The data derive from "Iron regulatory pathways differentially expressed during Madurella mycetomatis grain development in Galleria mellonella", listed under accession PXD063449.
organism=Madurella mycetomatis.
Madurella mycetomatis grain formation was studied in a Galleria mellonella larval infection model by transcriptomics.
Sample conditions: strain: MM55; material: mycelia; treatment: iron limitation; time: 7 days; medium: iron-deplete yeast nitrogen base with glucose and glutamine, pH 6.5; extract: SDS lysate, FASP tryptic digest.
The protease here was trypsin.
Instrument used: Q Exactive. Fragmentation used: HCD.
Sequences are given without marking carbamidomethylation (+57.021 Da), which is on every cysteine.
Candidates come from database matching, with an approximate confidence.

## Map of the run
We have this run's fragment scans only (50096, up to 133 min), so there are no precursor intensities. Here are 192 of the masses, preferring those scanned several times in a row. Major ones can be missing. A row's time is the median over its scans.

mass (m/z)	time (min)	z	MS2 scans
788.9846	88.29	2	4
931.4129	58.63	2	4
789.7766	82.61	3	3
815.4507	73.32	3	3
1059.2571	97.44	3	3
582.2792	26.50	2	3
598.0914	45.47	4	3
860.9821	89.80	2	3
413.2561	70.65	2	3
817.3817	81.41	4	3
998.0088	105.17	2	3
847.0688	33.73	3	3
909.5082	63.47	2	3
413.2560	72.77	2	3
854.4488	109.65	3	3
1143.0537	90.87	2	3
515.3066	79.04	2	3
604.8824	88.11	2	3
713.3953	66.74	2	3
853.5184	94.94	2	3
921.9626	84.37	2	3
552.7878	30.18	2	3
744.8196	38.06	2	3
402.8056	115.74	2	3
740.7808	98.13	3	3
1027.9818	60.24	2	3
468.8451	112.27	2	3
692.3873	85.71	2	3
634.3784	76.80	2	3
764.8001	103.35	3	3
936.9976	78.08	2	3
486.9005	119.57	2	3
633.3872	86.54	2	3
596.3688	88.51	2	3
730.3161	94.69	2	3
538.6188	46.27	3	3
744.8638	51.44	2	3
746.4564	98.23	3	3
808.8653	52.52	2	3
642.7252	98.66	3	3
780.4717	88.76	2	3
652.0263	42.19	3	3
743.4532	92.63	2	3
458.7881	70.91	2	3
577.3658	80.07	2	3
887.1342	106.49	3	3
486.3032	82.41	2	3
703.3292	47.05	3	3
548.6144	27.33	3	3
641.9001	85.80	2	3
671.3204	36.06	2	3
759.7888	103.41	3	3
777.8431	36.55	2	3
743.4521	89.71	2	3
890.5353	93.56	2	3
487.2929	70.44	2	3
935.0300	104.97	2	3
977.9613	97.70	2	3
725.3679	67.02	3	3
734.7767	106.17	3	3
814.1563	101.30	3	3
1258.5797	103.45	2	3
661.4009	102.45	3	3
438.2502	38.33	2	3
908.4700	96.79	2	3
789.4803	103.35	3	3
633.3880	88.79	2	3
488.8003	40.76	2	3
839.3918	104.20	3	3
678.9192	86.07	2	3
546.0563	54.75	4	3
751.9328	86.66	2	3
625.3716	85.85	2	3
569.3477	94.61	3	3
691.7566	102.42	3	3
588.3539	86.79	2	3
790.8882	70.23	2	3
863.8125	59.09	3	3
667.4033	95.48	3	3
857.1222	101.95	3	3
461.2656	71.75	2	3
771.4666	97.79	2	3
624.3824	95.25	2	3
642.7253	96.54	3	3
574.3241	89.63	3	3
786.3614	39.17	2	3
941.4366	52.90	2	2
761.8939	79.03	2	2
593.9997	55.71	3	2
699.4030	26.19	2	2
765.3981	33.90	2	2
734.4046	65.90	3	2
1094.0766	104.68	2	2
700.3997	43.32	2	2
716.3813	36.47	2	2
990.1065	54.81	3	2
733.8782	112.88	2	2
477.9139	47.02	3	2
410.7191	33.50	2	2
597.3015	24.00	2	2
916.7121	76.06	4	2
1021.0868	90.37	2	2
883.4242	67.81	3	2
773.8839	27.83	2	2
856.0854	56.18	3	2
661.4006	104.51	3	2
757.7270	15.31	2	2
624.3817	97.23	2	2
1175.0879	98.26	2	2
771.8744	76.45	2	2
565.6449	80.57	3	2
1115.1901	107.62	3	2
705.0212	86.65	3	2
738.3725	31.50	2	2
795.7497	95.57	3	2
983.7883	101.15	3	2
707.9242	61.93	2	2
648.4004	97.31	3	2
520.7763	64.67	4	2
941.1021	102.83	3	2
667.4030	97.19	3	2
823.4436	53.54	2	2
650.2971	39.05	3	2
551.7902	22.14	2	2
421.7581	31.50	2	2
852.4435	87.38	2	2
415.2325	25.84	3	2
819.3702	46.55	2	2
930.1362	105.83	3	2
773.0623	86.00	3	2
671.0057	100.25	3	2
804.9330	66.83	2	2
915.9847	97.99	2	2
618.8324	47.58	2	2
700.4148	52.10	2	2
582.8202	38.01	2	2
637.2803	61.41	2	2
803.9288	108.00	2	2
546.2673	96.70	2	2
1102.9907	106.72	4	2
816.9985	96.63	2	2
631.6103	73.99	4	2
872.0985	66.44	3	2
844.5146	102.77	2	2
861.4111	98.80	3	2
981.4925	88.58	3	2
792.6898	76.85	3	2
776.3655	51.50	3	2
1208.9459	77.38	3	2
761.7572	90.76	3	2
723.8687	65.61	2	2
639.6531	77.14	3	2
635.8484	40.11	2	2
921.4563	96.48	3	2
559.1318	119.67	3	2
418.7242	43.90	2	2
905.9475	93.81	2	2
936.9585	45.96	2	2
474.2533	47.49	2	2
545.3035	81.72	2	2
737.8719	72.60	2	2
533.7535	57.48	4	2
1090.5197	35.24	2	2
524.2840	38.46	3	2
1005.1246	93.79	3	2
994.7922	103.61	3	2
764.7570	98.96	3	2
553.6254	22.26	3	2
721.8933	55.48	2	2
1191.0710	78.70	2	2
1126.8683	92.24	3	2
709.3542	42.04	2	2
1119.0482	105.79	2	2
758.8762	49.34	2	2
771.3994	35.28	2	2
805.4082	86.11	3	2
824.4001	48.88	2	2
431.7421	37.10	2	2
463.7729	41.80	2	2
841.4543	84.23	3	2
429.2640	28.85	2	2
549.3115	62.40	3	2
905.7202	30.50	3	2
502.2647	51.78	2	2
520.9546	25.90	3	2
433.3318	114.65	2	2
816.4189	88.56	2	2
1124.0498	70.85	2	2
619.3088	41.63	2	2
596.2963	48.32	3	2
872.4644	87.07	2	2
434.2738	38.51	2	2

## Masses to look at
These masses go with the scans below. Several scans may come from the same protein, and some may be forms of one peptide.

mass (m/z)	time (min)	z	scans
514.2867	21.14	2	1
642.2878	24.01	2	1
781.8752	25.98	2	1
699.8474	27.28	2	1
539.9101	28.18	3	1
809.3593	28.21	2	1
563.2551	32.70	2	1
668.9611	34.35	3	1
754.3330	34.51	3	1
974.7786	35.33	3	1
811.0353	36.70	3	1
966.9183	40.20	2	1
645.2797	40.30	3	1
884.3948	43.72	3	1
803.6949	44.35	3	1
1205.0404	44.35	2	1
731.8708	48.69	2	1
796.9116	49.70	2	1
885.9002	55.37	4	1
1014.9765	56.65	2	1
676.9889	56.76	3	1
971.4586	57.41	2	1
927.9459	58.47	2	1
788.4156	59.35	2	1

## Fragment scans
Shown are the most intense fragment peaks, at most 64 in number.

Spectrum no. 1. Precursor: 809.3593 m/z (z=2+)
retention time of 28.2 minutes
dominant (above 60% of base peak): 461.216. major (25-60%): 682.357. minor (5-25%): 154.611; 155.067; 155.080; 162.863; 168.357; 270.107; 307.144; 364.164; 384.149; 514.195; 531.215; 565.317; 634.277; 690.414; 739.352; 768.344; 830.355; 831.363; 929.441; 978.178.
Best candidate: SAPGDNFVHMTPGCK [probable]
From: Orotidine 5'-phosphate decarboxylase (MMYC01_201197, A0A175VS03)
Peaks accounted for: {"internal-PGD": 270.107, "y(2)": 307.144, "y(3)": 364.164, "internal-PGDN": 384.149, "y(4)": 461.216, "internal-PGDNF": 531.215, "y(7)": 830.355, "y(8)": 929.441}

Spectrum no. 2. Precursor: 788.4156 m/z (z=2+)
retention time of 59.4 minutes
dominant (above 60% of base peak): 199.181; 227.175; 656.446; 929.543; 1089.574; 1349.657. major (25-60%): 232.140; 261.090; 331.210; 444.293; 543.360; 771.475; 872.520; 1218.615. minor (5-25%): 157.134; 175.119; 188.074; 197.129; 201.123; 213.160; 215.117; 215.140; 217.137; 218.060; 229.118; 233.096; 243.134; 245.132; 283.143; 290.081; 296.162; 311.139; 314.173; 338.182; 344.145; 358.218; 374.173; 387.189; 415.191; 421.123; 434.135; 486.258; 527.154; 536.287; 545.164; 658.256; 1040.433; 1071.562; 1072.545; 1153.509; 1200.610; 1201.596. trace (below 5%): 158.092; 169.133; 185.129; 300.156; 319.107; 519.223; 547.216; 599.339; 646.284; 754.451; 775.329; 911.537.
Best candidate: LIMECGTDIVIVGR [secure]
From: Orotidine 5'-phosphate decarboxylase (MMYC01_201197, A0A175VS03)
Peaks accounted for: {"y(1)-NH3": 158.092, "y(1)": 175.119, "a(2)": 199.181, "internal-DI-CO": 201.123, "internal-IV": 213.160, "internal-IM-CO": 217.137, "internal-CG": 218.060, "b(2)": 227.175, "internal-DI": 229.118, "y(2)": 232.140, "internal-ME-CO": 233.096, "internal-IM": 245.132, "internal-ME": 261.090, "internal-EC": 290.081, "internal-CGT": 319.107, "y(3)": 331.210, "b(3)": 358.218, "internal-IME": 374.173, "internal-GTDI": 387.189, "internal-MEC": 421.123, "internal-CGTD": 434.135, "y(4)": 444.293, "y(10)-H2O^2": 536.287, "y(5)": 543.360, "y(6)": 656.446, "y(7)-NH3": 754.451, "y(7)": 771.475, "y(8)": 872.520, "y(9)-H2O": 911.537, "y(9)": 929.543, "y(10)-H2O": 1071.562, "y(10)-NH3": 1072.545, "y(10)": 1089.574, "y(11)-H2O": 1200.610, "y(11)-NH3": 1201.596, "y(11)": 1218.615, "y(12)": 1349.657}

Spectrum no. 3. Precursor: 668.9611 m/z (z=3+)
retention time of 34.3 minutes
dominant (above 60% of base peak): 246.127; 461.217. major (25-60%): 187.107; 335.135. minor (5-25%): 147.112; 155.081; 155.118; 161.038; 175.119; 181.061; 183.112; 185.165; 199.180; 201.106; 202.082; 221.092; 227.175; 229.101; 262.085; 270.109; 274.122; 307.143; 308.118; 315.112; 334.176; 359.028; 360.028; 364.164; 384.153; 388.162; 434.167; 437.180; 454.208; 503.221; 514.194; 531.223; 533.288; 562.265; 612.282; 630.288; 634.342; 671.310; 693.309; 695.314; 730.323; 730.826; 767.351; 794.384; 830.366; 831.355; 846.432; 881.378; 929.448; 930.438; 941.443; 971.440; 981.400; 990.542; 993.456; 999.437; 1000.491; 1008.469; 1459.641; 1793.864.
Against scan 1, the neutral mass is about 387.16 Da heavier. The peaks in common include that scan's y(2), y(3), y(4) and y(7).
Best candidate: CLNSAPGDNFVHMTPGCK [secure]
From: Orotidine 5'-phosphate decarboxylase (MMYC01_201197, A0A175VS03)
Peaks accounted for: {"y(1)": 147.112, "a(2)": 246.127, "internal-PGD": 270.109, "b(2)": 274.122, "y(2)": 307.143, "internal-PGC": 315.112, "y(3)": 364.164, "internal-PGDN": 384.153, "b(3)": 388.162, "internal-GDNF": 434.167, "y(4)": 461.217, "internal-PGDNF": 531.223, "y(5)": 562.265, "internal-PGDNFV": 630.288, "y(6)": 693.309, "y(13)^2": 730.323, "y(13)^2 isotope": 730.826, "y(7)": 830.366, "y(13)": 1459.641}

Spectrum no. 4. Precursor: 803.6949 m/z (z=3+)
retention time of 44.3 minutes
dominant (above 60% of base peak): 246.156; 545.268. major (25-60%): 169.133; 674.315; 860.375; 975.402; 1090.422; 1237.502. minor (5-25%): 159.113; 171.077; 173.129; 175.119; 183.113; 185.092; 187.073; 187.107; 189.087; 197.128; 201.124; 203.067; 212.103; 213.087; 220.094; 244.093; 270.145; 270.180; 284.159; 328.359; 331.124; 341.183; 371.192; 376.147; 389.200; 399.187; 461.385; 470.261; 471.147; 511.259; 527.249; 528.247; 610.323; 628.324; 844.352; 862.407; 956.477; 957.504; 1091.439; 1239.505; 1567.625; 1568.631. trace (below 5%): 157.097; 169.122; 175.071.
Best candidate: TSVTVGTPVSDQFDDGEEPSDAR [secure]
From: Orotidine 5'-phosphate decarboxylase (MMYC01_201197, A0A175VS03)
Peaks accounted for: {"internal-VG": 157.097, "internal-SV-CO": 159.113, "internal-PV-CO": 169.133, "b(2)-H2O": 171.077, "internal-VT-CO": 173.129, "internal-SD-CO": 175.071, "y(1)": 175.119, "internal-VT-H2O": 183.113, "internal-PS": 185.092, "internal-GE": 187.073, "internal-SV": 187.107, "b(2)": 189.087, "internal-PV": 197.128, "internal-VT": 201.124, "internal-SD": 203.067, "internal-DQ": 244.093, "y(2)": 246.156, "b(3)-H2O": 270.145, "internal-PVS": 284.159, "internal-SDQ": 331.124, "b(4)-H2O": 371.192, "b(4)": 389.200, "internal-PVSD": 399.187, "b(5)-H2O": 470.261, "internal-PVSDQ": 527.249, "y(5)-NH3": 528.247, "y(5)": 545.268, "b(7)-H2O": 628.324, "y(6)": 674.315, "y(8)": 860.375, "y(9)": 975.402, "y(10)": 1090.422, "y(11)": 1237.502, "y(14)": 1567.625, "y(14) isotope": 1568.631}

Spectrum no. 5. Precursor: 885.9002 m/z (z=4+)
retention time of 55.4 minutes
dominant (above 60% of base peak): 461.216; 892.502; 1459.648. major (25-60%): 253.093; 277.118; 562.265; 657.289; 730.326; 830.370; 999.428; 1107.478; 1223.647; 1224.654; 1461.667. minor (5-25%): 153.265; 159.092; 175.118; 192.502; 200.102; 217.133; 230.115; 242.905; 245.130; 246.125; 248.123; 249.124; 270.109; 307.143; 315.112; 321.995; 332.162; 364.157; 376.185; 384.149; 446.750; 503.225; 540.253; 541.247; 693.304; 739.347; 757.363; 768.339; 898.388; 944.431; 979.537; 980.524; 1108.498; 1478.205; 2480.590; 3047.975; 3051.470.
Best candidate: DHKEFVMGYVAQQCLNSAPGDNFVHMTPGCK as its M+3 isotope [uncertain]; else DHKEFVMGYVAQQCLN[Deamidated]SAPGDNFVHMTPGCK as its M+2 isotope [outside chance]; else DHKEFVMGYVAQ[Deamidated]QCLNSAPGDNFVHMTPGCK as its M+2 isotope [outside chance]; else DHKEFVMGYVAQQ[Deamidated]CLNSAPGDNFVHMTPGCK as its M+2 isotope [outside chance]
From: Orotidine 5'-phosphate decarboxylase (MMYC01_201197, A0A175VS03)
Peaks accounted for under the best match: {"internal-AQ": 200.102, "internal-EF-CO": 249.124, "b(2)": 253.093, "internal-PGD": 270.109, "internal-EF": 277.118, "y(2)": 307.143, "internal-PGC": 315.112, "b(3)-NH3": 364.157, "internal-EFV": 376.185, "internal-PGDN": 384.149, "y(4)": 461.216, "y(5)": 562.265, "y(6)": 693.304, "y(13)^2": 730.326, "b(6)-NH3": 739.347, "y(7)": 830.370, "b(8)": 944.431, "b(20)-NH3^2": 1108.498, "y(13)": 1459.648}

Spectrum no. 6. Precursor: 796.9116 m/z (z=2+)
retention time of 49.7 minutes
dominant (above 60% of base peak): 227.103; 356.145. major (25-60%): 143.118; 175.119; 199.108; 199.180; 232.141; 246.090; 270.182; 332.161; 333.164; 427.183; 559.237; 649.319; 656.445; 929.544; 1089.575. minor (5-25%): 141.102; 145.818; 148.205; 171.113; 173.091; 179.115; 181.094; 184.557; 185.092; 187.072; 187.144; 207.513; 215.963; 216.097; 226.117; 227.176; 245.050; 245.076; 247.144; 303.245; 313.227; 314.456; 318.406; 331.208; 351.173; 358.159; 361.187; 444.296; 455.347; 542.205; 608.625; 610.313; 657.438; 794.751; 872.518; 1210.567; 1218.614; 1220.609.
Best candidate: LIM[Oxidation]ECGTDIVIVGR as its M+1 isotope [secure]
From: Orotidine 5'-phosphate decarboxylase (MMYC01_201197, A0A175VS03)
Peaks accounted for: {"y(1)": 175.119, "a(2)": 199.180, "b(2)": 227.176, "y(2)": 232.141, "internal-IVG": 270.182, "y(3)": 331.208, "y(4)": 444.296, "y(6)": 656.445, "y(8)": 872.518, "y(9)": 929.544, "y(10)": 1089.575, "y(11)": 1218.614}

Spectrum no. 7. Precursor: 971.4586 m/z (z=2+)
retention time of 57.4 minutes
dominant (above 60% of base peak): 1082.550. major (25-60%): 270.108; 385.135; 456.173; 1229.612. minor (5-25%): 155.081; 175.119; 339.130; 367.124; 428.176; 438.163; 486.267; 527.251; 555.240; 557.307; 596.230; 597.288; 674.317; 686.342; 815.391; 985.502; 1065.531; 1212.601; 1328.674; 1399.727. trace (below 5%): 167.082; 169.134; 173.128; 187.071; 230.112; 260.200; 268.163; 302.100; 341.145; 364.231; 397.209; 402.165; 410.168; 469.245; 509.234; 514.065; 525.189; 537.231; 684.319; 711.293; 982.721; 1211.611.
Best candidate: SAPGDDAVFPGIEEAPVDR [secure]
From: Orotidine 5'-phosphate decarboxylase (MMYC01_201197, A0A175VS03)
Peaks accounted for: {"internal-PG": 155.081, "y(1)": 175.119, "internal-DA": 187.071, "internal-PGI": 268.163, "internal-PGD": 270.108, "internal-DDA": 302.100, "internal-APGD": 341.145, "internal-PGDD": 385.135, "internal-PGIE": 397.209, "b(5)-H2O": 410.168, "b(5)": 428.176, "internal-PGDDA": 456.173, "y(4)-NH3": 469.245, "y(4)": 486.267, "b(6)-H2O": 525.189, "internal-PGDDAV": 555.240, "y(5)": 557.307, "b(7)-H2O": 596.230, "internal-PGIEEA": 597.288, "y(6)": 686.342, "y(7)": 815.391, "y(9)": 985.502, "y(10)-NH3": 1065.531, "y(10)": 1082.550, "y(11)-H2O": 1211.611, "y(11)-NH3": 1212.601, "y(11)": 1229.612, "y(12)": 1328.674, "y(13)": 1399.727}

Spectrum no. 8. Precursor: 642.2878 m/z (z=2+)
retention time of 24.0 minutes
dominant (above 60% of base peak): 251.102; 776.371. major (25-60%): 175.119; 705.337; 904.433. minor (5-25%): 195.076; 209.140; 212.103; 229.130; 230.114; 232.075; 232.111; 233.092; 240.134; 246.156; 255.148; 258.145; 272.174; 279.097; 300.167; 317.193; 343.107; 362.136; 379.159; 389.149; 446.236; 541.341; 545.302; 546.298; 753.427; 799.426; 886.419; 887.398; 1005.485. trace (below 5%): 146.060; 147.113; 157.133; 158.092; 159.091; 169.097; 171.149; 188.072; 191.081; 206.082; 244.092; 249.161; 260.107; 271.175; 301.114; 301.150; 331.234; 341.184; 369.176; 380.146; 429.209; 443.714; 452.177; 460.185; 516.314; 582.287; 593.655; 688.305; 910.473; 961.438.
Best candidate: DYTQACVEAAR [secure]
From: Orotidine 5'-phosphate decarboxylase (MMYC01_201197, A0A175VS03)
Peaks accounted for: {"y(1)-NH3": 158.092, "y(1)": 175.119, "internal-TQ-H2O": 212.103, "y(2)-NH3": 229.130, "internal-TQ": 230.114, "internal-AC": 232.075, "internal-CV-CO": 232.111, "y(2)": 246.156, "a(2)": 251.102, "internal-CV": 260.107, "b(2)": 279.097, "y(3)-NH3": 300.167, "internal-TQA": 301.150, "y(3)": 317.193, "b(3)-H2O": 362.136, "b(3)": 380.146, "internal-CVE": 389.149, "y(4)-NH3": 429.209, "y(8)-H2O^2": 443.714, "y(4)": 446.236, "internal-ACVE": 460.185, "y(5)": 545.302, "y(6)-NH3": 688.305, "y(6)": 705.337, "y(7)": 776.371, "y(8)-H2O": 886.419, "y(8)-NH3": 887.398, "y(8)": 904.433, "y(9)": 1005.485}

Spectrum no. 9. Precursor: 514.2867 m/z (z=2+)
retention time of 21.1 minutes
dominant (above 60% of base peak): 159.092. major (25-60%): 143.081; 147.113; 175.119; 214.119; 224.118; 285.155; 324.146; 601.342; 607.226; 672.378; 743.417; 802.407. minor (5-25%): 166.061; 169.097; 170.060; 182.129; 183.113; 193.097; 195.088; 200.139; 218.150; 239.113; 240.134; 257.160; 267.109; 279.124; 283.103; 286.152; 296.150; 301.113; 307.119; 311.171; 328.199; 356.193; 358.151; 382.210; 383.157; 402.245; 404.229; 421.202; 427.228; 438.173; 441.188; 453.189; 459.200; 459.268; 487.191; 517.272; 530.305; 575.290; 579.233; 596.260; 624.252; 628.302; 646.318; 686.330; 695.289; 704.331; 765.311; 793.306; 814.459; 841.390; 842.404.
Best candidate: AAAAAAAAAAAAR [secure]
From: Orotidine 5'-phosphate decarboxylase (MMYC01_201197, A0A175VS03)
Peaks accounted for: {"b(2)": 143.081, "y(1)": 175.119, "b(3)": 214.119, "a(4)": 257.160, "b(4)": 285.155, "a(5)": 328.199, "b(5)": 356.193, "b(6)": 427.228, "y(5)": 459.268, "y(6)": 530.305, "y(7)": 601.342, "y(8)": 672.378, "y(9)": 743.417, "y(10)": 814.459}
Likely co-fragmented peptide: WHEGNWAK, 2+, precursor 514.24. Ions: y(1) 147.113, y(2) 218.150, b(2) 324.146, y(3) 404.229, b(3) 453.189, y(5) 575.290, b(5) 624.252, y(7) 841.390

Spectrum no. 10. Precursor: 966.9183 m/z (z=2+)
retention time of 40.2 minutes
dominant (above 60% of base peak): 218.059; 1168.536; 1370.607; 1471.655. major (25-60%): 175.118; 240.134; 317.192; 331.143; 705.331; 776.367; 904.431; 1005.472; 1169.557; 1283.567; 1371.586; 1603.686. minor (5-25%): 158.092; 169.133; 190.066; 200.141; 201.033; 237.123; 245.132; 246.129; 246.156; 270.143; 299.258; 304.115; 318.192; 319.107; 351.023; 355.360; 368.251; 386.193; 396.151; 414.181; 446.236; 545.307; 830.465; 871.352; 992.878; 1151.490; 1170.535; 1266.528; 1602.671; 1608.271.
Compared with scan 8, this peptide measures about 649.26 Da heavier. Shared peaks include that scan's y(2), y(3), y(4), y(5), y(6), y(7), y(8) and y(9).
Best candidate: GCLMTSDYTQACVEAAR [secure]
From: Orotidine 5'-phosphate decarboxylase (MMYC01_201197, A0A175VS03)
Peaks accounted for: {"y(1)-NH3": 158.092, "y(1)": 175.118, "a(2)": 190.066, "b(2)": 218.059, "internal-LM": 245.132, "y(2)": 246.156, "internal-TSD": 304.115, "y(3)": 317.192, "b(3)": 331.143, "y(4)": 446.236, "y(5)": 545.307, "y(6)": 705.331, "y(7)": 776.367, "y(8)": 904.431, "y(9)": 1005.472, "y(10)": 1168.536, "y(11)-NH3": 1266.528, "y(11)": 1283.567, "y(12)": 1370.607, "y(13)": 1471.655, "y(14)": 1602.671, "y(14) isotope": 1603.686}

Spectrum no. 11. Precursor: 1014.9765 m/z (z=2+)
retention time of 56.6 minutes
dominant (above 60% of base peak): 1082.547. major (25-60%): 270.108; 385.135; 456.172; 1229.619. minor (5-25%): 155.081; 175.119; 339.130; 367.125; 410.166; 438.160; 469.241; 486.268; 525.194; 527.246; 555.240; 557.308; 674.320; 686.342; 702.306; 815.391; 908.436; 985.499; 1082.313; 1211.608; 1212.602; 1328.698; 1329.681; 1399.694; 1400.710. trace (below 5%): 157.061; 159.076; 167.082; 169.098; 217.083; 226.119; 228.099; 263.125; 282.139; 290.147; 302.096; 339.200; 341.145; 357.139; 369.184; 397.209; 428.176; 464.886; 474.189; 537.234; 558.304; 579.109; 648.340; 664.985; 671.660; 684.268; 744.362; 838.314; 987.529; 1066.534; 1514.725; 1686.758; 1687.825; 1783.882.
Relative to scan 7, the neutral mass is about 87.04 Da heavier. The peaks in common include scan 7's y(4), y(5), y(6), y(7), y(9), y(10), y(11) and y(12).
Best candidate: SSAPGDDAVFPGIEEAPVDR [secure]
From: Orotidine 5'-phosphate decarboxylase (MMYC01_201197, A0A175VS03)
Peaks accounted for: {"internal-PG": 155.081, "b(2)-H2O": 157.061, "internal-SA": 159.076, "internal-AP": 169.098, "y(1)": 175.119, "internal-APG": 226.119, "b(3)-H2O": 228.099, "internal-PGD": 270.108, "y(2)": 290.147, "internal-APGD": 341.145, "internal-PGDD": 385.135, "internal-PGIE": 397.209, "internal-PGDDA": 456.172, "y(4)-NH3": 469.241, "y(4)": 486.268, "internal-PGDDAV": 555.240, "y(5)": 557.308, "y(6)": 686.342, "y(7)": 815.391, "y(9)": 985.499, "y(10)": 1082.547, "y(11)-H2O": 1211.608, "y(11)-NH3": 1212.602, "y(11)": 1229.619, "y(12)": 1328.698, "y(14)": 1514.725, "y(17)": 1783.882}

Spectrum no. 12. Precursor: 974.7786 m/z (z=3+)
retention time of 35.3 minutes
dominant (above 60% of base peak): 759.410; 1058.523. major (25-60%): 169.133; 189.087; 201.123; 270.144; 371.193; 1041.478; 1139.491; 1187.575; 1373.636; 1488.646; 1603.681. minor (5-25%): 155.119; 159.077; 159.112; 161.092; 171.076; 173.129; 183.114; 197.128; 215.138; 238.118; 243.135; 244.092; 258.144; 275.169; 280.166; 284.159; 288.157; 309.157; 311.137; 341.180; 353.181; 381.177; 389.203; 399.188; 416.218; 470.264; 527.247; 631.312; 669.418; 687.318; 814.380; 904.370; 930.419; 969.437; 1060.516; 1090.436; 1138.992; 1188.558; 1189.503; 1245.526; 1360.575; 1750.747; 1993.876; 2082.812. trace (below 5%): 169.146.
Against scan 4, this peptide measures about 513.25 Da heavier. Recurring here: scan 4's b(2) and b(4). Moved by the same mass: that scan's y(2) to 759.410 (y(6) here), y(5) to 1058.523 (y(9) here), y(6) to 1187.575 (y(10) here), y(8) to 1373.636 (y(12) here), y(9) to 1488.646 (y(13) here).
Best candidate: TSVTVGTPVSDQFDDGEEPSDAREQQK [secure]
From: Orotidine 5'-phosphate decarboxylase (MMYC01_201197, A0A175VS03)
Peaks accounted for: {"internal-GT": 159.077, "a(2)": 161.092, "internal-PV-CO": 169.133, "b(2)-H2O": 171.076, "internal-VT-CO": 173.129, "internal-VT-H2O": 183.114, "b(2)": 189.087, "internal-PV": 197.128, "internal-VT": 201.123, "internal-DQ": 244.092, "y(2)-NH3": 258.144, "b(3)-H2O": 270.144, "y(2)": 275.169, "internal-PVS": 284.159, "b(3)": 288.157, "b(4)-H2O": 371.193, "b(4)": 389.203, "internal-PVSD": 399.188, "b(5)-H2O": 470.264, "internal-PVSDQ": 527.247, "y(12)^2": 687.318, "y(6)": 759.410, "y(9)-NH3": 1041.478, "y(9)": 1058.523, "y(20)^2": 1138.992, "y(20)^2 isotope": 1139.491, "y(10)": 1187.575, "y(21)^2": 1189.503, "y(12)": 1373.636, "y(13)": 1488.646, "y(14)": 1603.681, "y(15)": 1750.747, "y(17)": 1993.876}

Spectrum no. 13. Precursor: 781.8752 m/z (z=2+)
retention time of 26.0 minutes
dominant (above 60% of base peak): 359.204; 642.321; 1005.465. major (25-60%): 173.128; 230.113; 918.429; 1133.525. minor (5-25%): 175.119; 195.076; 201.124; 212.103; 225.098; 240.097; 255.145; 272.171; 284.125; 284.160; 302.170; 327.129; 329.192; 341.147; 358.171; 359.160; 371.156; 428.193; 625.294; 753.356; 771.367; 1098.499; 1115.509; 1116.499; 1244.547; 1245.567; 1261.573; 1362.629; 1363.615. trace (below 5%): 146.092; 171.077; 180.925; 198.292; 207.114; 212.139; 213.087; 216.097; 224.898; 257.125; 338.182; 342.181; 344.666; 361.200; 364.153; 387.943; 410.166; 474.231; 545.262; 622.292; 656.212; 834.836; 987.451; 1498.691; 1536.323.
Best candidate: TVTQQSFEPADSPR [secure]
From: Orotidine 5'-phosphate decarboxylase (MMYC01_201197, A0A175VS03)
Peaks accounted for: {"a(2)": 173.128, "y(1)": 175.119, "b(2)": 201.124, "internal-TQ-H2O": 212.103, "internal-QS": 216.097, "internal-TQ": 230.113, "y(2)-NH3": 255.145, "internal-QQ": 257.125, "y(2)": 272.171, "internal-PAD": 284.125, "b(3)-H2O": 284.160, "b(3)": 302.170, "y(3)-NH3": 342.181, "internal-TQQ": 358.171, "y(3)": 359.204, "internal-SFE": 364.153, "internal-PADS": 371.156, "y(4)": 474.231, "y(5)": 545.262, "y(11)-H2O^2": 622.292, "y(6)-NH3": 625.294, "y(6)": 642.321, "y(7)-H2O": 753.356, "y(7)": 771.367, "y(8)": 918.429, "y(9)-H2O": 987.451, "y(9)": 1005.465, "y(10)-H2O": 1115.509, "y(10)-NH3": 1116.499, "y(10)": 1133.525, "y(11)-NH3": 1244.547, "y(11)": 1261.573, "y(12)": 1362.629}

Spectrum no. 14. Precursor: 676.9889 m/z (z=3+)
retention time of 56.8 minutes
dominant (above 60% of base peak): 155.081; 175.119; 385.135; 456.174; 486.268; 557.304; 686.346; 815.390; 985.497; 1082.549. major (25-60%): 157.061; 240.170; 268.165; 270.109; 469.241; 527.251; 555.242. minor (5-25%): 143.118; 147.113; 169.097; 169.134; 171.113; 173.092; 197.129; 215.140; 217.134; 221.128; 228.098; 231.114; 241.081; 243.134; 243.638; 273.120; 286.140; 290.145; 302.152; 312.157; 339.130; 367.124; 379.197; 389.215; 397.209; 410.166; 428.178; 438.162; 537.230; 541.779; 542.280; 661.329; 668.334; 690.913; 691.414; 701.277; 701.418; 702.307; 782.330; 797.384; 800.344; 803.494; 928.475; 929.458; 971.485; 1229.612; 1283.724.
Same neutral mass as scan 11, at another charge and at about the same time. Recurring here: that scan's y(2), y(4), y(5), y(6), y(7), y(9), y(10) and y(11).
Best candidate: SSAPGDDAVFPGIEEAPVDR [secure]
From: Orotidine 5'-phosphate decarboxylase (MMYC01_201197, A0A175VS03)
Peaks accounted for: {"internal-AV-CO": 143.118, "internal-PG": 155.081, "b(2)-H2O": 157.061, "internal-AP": 169.097, "internal-PV-CO": 169.134, "internal-AV": 171.113, "y(1)": 175.119, "internal-PV": 197.129, "internal-IE-CO": 215.140, "b(3)-H2O": 228.098, "internal-IE": 243.134, "y(4)^2": 243.638, "internal-PGI": 268.165, "internal-PGD": 270.109, "y(2)-NH3": 273.120, "internal-DAV": 286.140, "y(2)": 290.145, "internal-FPG": 302.152, "internal-PVD": 312.157, "internal-PGDD": 385.135, "y(3)": 389.215, "internal-PGIE": 397.209, "internal-PGDDA": 456.174, "y(4)-NH3": 469.241, "y(4)": 486.268, "y(10)^2": 541.779, "y(10)^2 isotope": 542.280, "internal-PGDDAV": 555.242, "y(5)": 557.304, "y(6)-H2O": 668.334, "y(6)": 686.346, "b(8)": 701.277, "b(9)-H2O": 782.330, "y(7)-H2O": 797.384, "b(9)": 800.344, "y(7)": 815.390, "y(8)": 928.475, "y(9)": 985.497, "y(10)": 1082.549, "y(11)": 1229.612}

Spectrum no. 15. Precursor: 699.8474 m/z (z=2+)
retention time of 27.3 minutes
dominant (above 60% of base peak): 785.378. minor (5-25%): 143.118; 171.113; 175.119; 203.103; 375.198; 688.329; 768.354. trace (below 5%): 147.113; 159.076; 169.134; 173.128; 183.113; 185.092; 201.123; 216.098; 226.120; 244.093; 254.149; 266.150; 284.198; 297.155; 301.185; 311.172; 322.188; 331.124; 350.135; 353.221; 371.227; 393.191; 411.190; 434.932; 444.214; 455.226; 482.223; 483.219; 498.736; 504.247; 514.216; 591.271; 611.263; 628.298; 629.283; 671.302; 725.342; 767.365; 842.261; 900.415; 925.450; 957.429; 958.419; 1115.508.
Best candidate: GIISAGDPPSEAER [secure]
From: Orotidine 5'-phosphate decarboxylase (MMYC01_201197, A0A175VS03)
Peaks accounted for: {"a(2)": 143.118, "internal-SA": 159.076, "b(2)": 171.113, "internal-IS-CO": 173.128, "y(1)": 175.119, "internal-IS-H2O": 183.113, "internal-PS": 185.092, "internal-IS": 201.123, "internal-SAG": 216.098, "internal-AGD": 244.093, "b(3)": 284.198, "internal-SAGD": 331.124, "b(4)-H2O": 353.221, "b(4)": 371.227, "y(3)": 375.198, "y(7)^2": 393.191, "internal-PPSE": 411.190, "internal-PPSEA": 482.223, "y(4)": 504.247, "internal-PSEAE": 514.216, "y(5)": 591.271, "internal-PPSEAE": 611.263, "y(6)-NH3": 671.302, "y(6)": 688.329, "y(7)-H2O": 767.365, "y(7)-NH3": 768.354, "y(7)": 785.378, "y(8)": 900.415, "y(9)": 957.429, "y(11)": 1115.508}

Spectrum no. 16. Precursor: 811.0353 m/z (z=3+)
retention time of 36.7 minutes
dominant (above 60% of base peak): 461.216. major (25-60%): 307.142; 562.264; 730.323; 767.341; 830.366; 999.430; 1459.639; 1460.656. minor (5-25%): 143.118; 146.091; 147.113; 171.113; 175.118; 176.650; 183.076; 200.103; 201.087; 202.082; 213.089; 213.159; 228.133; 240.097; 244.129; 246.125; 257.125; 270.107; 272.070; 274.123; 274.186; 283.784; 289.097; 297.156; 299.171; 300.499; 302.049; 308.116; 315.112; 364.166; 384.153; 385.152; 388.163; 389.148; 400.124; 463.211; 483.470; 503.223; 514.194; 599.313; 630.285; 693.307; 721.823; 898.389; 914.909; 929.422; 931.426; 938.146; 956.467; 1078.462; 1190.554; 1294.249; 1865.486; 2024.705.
Relative to scan 3, this peptide measures about 426.22 Da heavier. Recurring here: that scan's y(2), y(3), y(4), y(5), y(6), y(7), y(13) and y(13)^2.
Best candidate: VAQQCLNSAPGDNFVHMTPGCK [secure]
From: Orotidine 5'-phosphate decarboxylase (MMYC01_201197, A0A175VS03)
Peaks accounted for: {"a(2)": 143.118, "y(1)": 147.113, "b(2)": 171.113, "internal-PGD": 270.107, "b(3)": 299.171, "y(2)": 307.142, "internal-PGC": 315.112, "y(3)": 364.166, "internal-PGDN": 384.153, "internal-CLN": 388.163, "y(4)": 461.216, "y(5)": 562.264, "internal-PGDNFV": 630.285, "y(6)": 693.307, "y(13)-NH3^2": 721.823, "y(13)^2": 730.323, "y(7)": 830.366, "y(8)": 929.422, "y(10)": 1190.554, "y(13)": 1459.639}

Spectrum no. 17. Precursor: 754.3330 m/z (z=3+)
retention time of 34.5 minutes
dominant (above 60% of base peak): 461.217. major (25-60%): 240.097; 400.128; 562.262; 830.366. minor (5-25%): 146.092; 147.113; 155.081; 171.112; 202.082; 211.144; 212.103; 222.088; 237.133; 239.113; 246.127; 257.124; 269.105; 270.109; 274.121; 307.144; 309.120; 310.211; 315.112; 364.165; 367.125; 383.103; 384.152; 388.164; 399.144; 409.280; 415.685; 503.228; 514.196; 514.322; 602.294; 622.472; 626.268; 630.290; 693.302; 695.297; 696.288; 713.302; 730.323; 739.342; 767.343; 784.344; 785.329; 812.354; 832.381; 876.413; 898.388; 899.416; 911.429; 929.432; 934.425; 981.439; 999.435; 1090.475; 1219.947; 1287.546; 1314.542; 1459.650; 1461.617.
Against scan 16, this peptide measures about 170.11 Da lighter. Recurring here: that scan's y(3), y(4), y(5), y(6), y(7), y(8), y(13) and y(13)^2.
Best candidate: QQCLNSAPGDNFVHMTPGCK [secure]
From: Orotidine 5'-phosphate decarboxylase (MMYC01_201197, A0A175VS03)
Peaks accounted for: {"y(1)": 147.113, "internal-PG": 155.081, "internal-NS": 202.082, "internal-VH": 237.133, "b(2)-H2O": 239.113, "b(2)-NH3": 240.097, "internal-CL-CO": 246.127, "b(2)": 257.124, "internal-HM": 269.105, "internal-PGD": 270.109, "internal-CL": 274.121, "y(2)": 307.144, "internal-PGC": 315.112, "y(3)": 364.165, "internal-PGDN": 384.152, "internal-CLN": 388.164, "b(3)-H2O": 399.144, "b(3)-NH3": 400.128, "y(7)^2": 415.685, "y(4)": 461.217, "y(5)": 562.262, "b(5)-H2O": 626.268, "internal-PGDNFV": 630.290, "y(6)": 693.302, "b(6)-H2O": 713.302, "y(13)^2": 730.323, "b(7)-H2O": 784.344, "b(7)-NH3": 785.329, "y(7)-H2O": 812.354, "y(7)": 830.366, "b(8)": 899.416, "y(8)-H2O": 911.429, "y(8)": 929.432, "y(11)-H2O": 1287.546, "b(12)-H2O": 1314.542, "y(13)": 1459.650}

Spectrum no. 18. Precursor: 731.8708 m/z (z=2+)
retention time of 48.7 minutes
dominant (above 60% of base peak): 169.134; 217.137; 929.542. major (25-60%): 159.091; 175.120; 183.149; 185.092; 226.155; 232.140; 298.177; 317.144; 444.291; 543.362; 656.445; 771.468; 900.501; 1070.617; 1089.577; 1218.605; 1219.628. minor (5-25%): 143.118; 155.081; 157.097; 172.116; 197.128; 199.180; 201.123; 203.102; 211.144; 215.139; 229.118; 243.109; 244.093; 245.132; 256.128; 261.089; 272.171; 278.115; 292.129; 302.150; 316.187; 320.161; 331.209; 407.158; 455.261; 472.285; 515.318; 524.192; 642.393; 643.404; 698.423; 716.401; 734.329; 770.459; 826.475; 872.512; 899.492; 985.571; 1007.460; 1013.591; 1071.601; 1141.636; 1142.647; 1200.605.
Relative to scan 2, this peptide measures about 113.09 Da lighter. The peaks in common include scan 2's y(4), y(5), y(6), y(7), y(8), y(9), y(10) and y(11). Shifted by that mass: that scan's b(3) to 245.132 (b(2) here).
Best candidate: IMECGTDIVIVGR [secure]
From: Orotidine 5'-phosphate decarboxylase (MMYC01_201197, A0A175VS03)
Peaks accounted for: {"y(1)": 175.120, "a(2)": 217.137, "y(2)": 232.140, "b(2)": 245.132, "y(3)": 331.209, "y(4)": 444.291, "y(5)": 543.362, "y(6)": 656.445, "y(7)": 771.468, "y(8)": 872.512, "y(9)": 929.542, "y(10)": 1089.577, "y(11)-H2O": 1200.605, "y(11)": 1218.605}

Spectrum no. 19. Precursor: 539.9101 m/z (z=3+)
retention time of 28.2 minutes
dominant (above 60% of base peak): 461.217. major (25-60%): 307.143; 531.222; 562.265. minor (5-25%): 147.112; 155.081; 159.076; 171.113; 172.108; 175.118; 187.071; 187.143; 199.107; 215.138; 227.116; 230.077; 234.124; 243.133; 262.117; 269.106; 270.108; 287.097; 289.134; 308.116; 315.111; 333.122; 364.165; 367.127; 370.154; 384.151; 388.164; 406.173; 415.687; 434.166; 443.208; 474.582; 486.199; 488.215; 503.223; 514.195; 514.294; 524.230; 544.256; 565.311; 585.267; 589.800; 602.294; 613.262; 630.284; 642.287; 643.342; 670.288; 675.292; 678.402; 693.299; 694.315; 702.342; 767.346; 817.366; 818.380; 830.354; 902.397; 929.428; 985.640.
Same neutral mass as scan 1, at another charge and at about the same time. The peaks in common include that scan's y(2), y(3), y(4), y(7) and y(8).
Best candidate: SAPGDNFVHMTPGCK [secure]
From: Orotidine 5'-phosphate decarboxylase (MMYC01_201197, A0A175VS03)
Peaks accounted for: {"y(1)": 147.112, "b(2)": 159.076, "internal-PGD": 270.108, "internal-GDN": 287.097, "y(2)-H2O": 289.134, "y(2)": 307.143, "internal-PGC": 315.111, "y(3)": 364.165, "internal-HMT": 370.154, "internal-PGDN": 384.151, "y(7)^2": 415.687, "internal-GDNF": 434.166, "y(4)-H2O": 443.208, "y(4)": 461.217, "internal-PGDNF": 531.222, "y(5)-H2O": 544.256, "y(5)": 562.265, "internal-PGDNFV": 630.284, "y(6)-H2O": 675.292, "y(6)": 693.299, "y(7)": 830.354, "y(8)": 929.428}

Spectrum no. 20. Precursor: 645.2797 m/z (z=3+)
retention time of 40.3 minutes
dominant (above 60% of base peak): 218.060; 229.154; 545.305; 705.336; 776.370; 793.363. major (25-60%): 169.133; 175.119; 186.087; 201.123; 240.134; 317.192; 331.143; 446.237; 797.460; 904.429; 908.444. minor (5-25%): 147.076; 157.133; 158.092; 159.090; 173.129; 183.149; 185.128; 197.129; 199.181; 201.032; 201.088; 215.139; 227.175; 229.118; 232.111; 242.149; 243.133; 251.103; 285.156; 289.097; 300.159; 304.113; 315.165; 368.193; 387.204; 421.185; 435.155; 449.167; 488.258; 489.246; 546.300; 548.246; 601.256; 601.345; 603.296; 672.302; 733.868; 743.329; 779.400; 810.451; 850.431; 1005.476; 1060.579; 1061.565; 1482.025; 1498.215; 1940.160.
Best candidate: GCLMTSDYTQACVEAAR as its M+1 isotope [secure]
From: Orotidine 5'-phosphate decarboxylase (MMYC01_201197, A0A175VS03)
Peaks accounted for: {"y(1)-NH3": 158.092, "y(1)": 175.119, "b(2)": 218.060, "internal-TSD": 304.113, "y(3)": 317.192, "b(3)": 331.143, "internal-MTSD": 435.155, "y(4)": 446.237, "y(5)": 545.305, "y(6)": 705.336, "y(7)": 776.370, "y(8)": 904.429, "y(9)": 1005.476}

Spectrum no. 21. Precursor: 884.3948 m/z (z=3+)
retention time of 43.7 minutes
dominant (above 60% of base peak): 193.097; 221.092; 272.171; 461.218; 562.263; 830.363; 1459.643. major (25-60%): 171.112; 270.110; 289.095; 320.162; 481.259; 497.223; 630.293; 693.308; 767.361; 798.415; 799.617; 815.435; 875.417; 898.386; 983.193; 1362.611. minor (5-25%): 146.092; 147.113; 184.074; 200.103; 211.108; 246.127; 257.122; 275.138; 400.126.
Compared with scan 16, this peptide measures about 220.08 Da heavier. Recurring here: scan 16's y(1), y(4), y(5), y(6), y(7) and y(13).
Best candidate: GYVAQQCLNSAPGDNFVHMTPGCK [probable]
From: Orotidine 5'-phosphate decarboxylase (MMYC01_201197, A0A175VS03)
Peaks accounted for: {"y(1)": 147.113, "internal-VA": 171.112, "a(2)": 193.097, "internal-AQ": 200.103, "b(2)": 221.092, "internal-QQ": 257.122, "internal-PGD": 270.110, "internal-QC": 289.095, "b(3)": 320.162, "y(4)": 461.218, "y(5)": 562.263, "b(6)-NH3": 630.293, "y(6)": 693.308, "y(7)": 830.363, "y(13)": 1459.643}

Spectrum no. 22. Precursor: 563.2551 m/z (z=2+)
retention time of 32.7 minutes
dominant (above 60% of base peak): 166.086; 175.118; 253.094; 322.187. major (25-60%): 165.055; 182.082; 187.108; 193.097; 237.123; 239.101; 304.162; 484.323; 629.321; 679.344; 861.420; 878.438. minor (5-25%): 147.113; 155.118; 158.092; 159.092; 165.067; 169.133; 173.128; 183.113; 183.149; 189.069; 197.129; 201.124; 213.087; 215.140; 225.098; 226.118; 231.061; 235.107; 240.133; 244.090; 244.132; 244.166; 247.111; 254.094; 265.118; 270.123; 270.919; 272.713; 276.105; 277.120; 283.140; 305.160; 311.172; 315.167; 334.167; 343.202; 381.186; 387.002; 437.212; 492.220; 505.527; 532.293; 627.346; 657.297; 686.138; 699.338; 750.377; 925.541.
Best candidate: DHKEFVMGY [secure]
From: Orotidine 5'-phosphate decarboxylase (MMYC01_201197, A0A175VS03)
Peaks accounted for: {"y(1)": 182.082, "a(2)": 225.098, "y(2)": 239.101, "b(2)": 253.094, "b(3)": 381.186, "y(7)^2": 437.212, "b(4)-H2O": 492.220, "b(5)": 657.297}

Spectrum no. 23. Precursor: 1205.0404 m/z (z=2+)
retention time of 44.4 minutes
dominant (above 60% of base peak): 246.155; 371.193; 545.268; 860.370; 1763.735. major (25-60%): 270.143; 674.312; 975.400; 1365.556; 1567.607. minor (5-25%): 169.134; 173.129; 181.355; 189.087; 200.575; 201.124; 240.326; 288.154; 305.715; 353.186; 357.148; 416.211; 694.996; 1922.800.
Same neutral mass as scan 4, at another charge and at about the same time. Shared peaks include that scan's b(2), y(2), y(5), y(6), y(8), y(9) and y(14).
Best candidate: TSVTVGTPVSDQFDDGEEPSDAR [probable]
From: Orotidine 5'-phosphate decarboxylase (MMYC01_201197, A0A175VS03)
Peaks accounted for: {"internal-VT-CO": 173.129, "b(2)": 189.087, "internal-VT": 201.124, "y(2)": 246.155, "b(3)-H2O": 270.143, "b(3)": 288.154, "b(4)-H2O": 371.193, "y(5)": 545.268, "y(6)": 674.312, "y(8)": 860.370, "y(9)": 975.400, "y(12)": 1365.556, "y(14)": 1567.607, "y(16)": 1763.735}

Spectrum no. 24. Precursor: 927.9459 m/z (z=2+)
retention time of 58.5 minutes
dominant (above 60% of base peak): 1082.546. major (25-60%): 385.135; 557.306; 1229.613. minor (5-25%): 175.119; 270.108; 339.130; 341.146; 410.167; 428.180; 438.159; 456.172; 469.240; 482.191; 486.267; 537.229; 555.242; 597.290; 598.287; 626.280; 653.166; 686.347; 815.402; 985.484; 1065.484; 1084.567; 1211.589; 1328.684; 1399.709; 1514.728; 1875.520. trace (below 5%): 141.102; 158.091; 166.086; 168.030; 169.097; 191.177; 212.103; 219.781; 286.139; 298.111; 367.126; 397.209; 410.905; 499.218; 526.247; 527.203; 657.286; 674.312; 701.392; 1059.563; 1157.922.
Against scan 7, this peptide measures about 87.03 Da lighter. Recurring here: that scan's y(5), y(6), y(7), y(9), y(10), y(11), y(12) and y(13). Shifted by that mass: that scan's b(5) to 341.146 (b(4) here).
Best candidate: APGDDAVFPGIEEAPVDR [secure]
From: Orotidine 5'-phosphate decarboxylase (MMYC01_201197, A0A175VS03)
Peaks accounted for: {"a(2)": 141.102, "y(1)-NH3": 158.091, "b(2)": 169.097, "y(1)": 175.119, "internal-PGD": 270.108, "internal-DAV": 286.139, "b(4)": 341.146, "internal-PGDD": 385.135, "internal-PGIE": 397.209, "a(5)": 428.180, "b(5)-H2O": 438.159, "b(5)": 456.172, "y(4)-NH3": 469.240, "y(4)": 486.267, "a(6)": 499.218, "internal-PGIEE": 526.247, "b(6)": 527.203, "internal-PGDDAV": 555.242, "y(5)": 557.306, "internal-PGIEEA": 597.290, "a(7)": 598.287, "b(7)": 626.280, "y(6)": 686.347, "y(7)": 815.402, "y(9)": 985.484, "y(10)": 1082.546, "y(11)-H2O": 1211.589, "y(11)": 1229.613, "y(12)": 1328.684, "y(13)": 1399.709, "y(14)": 1514.728}

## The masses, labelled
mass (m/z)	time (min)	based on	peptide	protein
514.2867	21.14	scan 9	AAAAAAAAAAAAR	Orotidine 5'-phosphate decarboxylase (A0A175VS03)
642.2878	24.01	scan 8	DYTQACVEAAR	Orotidine 5'-phosphate decarboxylase (A0A175VS03)
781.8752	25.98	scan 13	TVTQQSFEPADSPR	Orotidine 5'-phosphate decarboxylase (A0A175VS03)
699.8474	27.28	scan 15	GIISAGDPPSEAER	Orotidine 5'-phosphate decarboxylase (A0A175VS03)
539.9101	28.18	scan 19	SAPGDNFVHMTPGCK	Orotidine 5'-phosphate decarboxylase (A0A175VS03)
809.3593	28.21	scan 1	SAPGDNFVHMTPGCK	Orotidine 5'-phosphate decarboxylase (A0A175VS03)
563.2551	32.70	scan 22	DHKEFVMGY	Orotidine 5'-phosphate decarboxylase (A0A175VS03)
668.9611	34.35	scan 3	CLNSAPGDNFVHMTPGCK	Orotidine 5'-phosphate decarboxylase (A0A175VS03)
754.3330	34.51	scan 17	QQCLNSAPGDNFVHMTPGCK	Orotidine 5'-phosphate decarboxylase (A0A175VS03)
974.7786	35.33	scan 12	TSVTVGTPVSDQFDDGEEPSDAREQQK	Orotidine 5'-phosphate decarboxylase (A0A175VS03)
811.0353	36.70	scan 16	VAQQCLNSAPGDNFVHMTPGCK	Orotidine 5'-phosphate decarboxylase (A0A175VS03)
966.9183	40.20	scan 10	GCLMTSDYTQACVEAAR	Orotidine 5'-phosphate decarboxylase (A0A175VS03)
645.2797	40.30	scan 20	GCLMTSDYTQACVEAAR as its M+1 isotope	Orotidine 5'-phosphate decarboxylase (A0A175VS03)
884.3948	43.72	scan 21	GYVAQQCLNSAPGDNFVHMTPGCK	Orotidine 5'-phosphate decarboxylase (A0A175VS03)
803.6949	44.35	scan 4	TSVTVGTPVSDQFDDGEEPSDAR	Orotidine 5'-phosphate decarboxylase (A0A175VS03)
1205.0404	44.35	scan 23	TSVTVGTPVSDQFDDGEEPSDAR	Orotidine 5'-phosphate decarboxylase (A0A175VS03)
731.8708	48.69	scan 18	IMECGTDIVIVGR	Orotidine 5'-phosphate decarboxylase (A0A175VS03)
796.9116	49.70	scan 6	LIM[Oxidation]ECGTDIVIVGR as its M+1 isotope	Orotidine 5'-phosphate decarboxylase (A0A175VS03)
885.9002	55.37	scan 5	DHKEFVMGYVAQQCLNSAPGDNFVHMTPGCK as its M+3 isotope (uncertain)	Orotidine 5'-phosphate decarboxylase (A0A175VS03)
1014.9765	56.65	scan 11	SSAPGDDAVFPGIEEAPVDR	Orotidine 5'-phosphate decarboxylase (A0A175VS03)
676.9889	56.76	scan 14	SSAPGDDAVFPGIEEAPVDR	Orotidine 5'-phosphate decarboxylase (A0A175VS03)
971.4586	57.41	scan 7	SAPGDDAVFPGIEEAPVDR	Orotidine 5'-phosphate decarboxylase (A0A175VS03)
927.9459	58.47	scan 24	APGDDAVFPGIEEAPVDR	Orotidine 5'-phosphate decarboxylase (A0A175VS03)
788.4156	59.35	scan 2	LIMECGTDIVIVGR	Orotidine 5'-phosphate decarboxylase (A0A175VS03)

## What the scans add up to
- Scans 1, 2, 3, 4, 5, 6, 7, 8, 9, 10, 11, 12, 13, 14, 15, 16, 17, 18, 19, 20, 21, 22, 23 and 24: 19 peptides of Orotidine 5'-phosphate decarboxylase (MMYC01_201197, A0A175VS03). These scans cover residues 159-198, 212-225, 229-248, 260-307 and 334-361 of its 375 residues.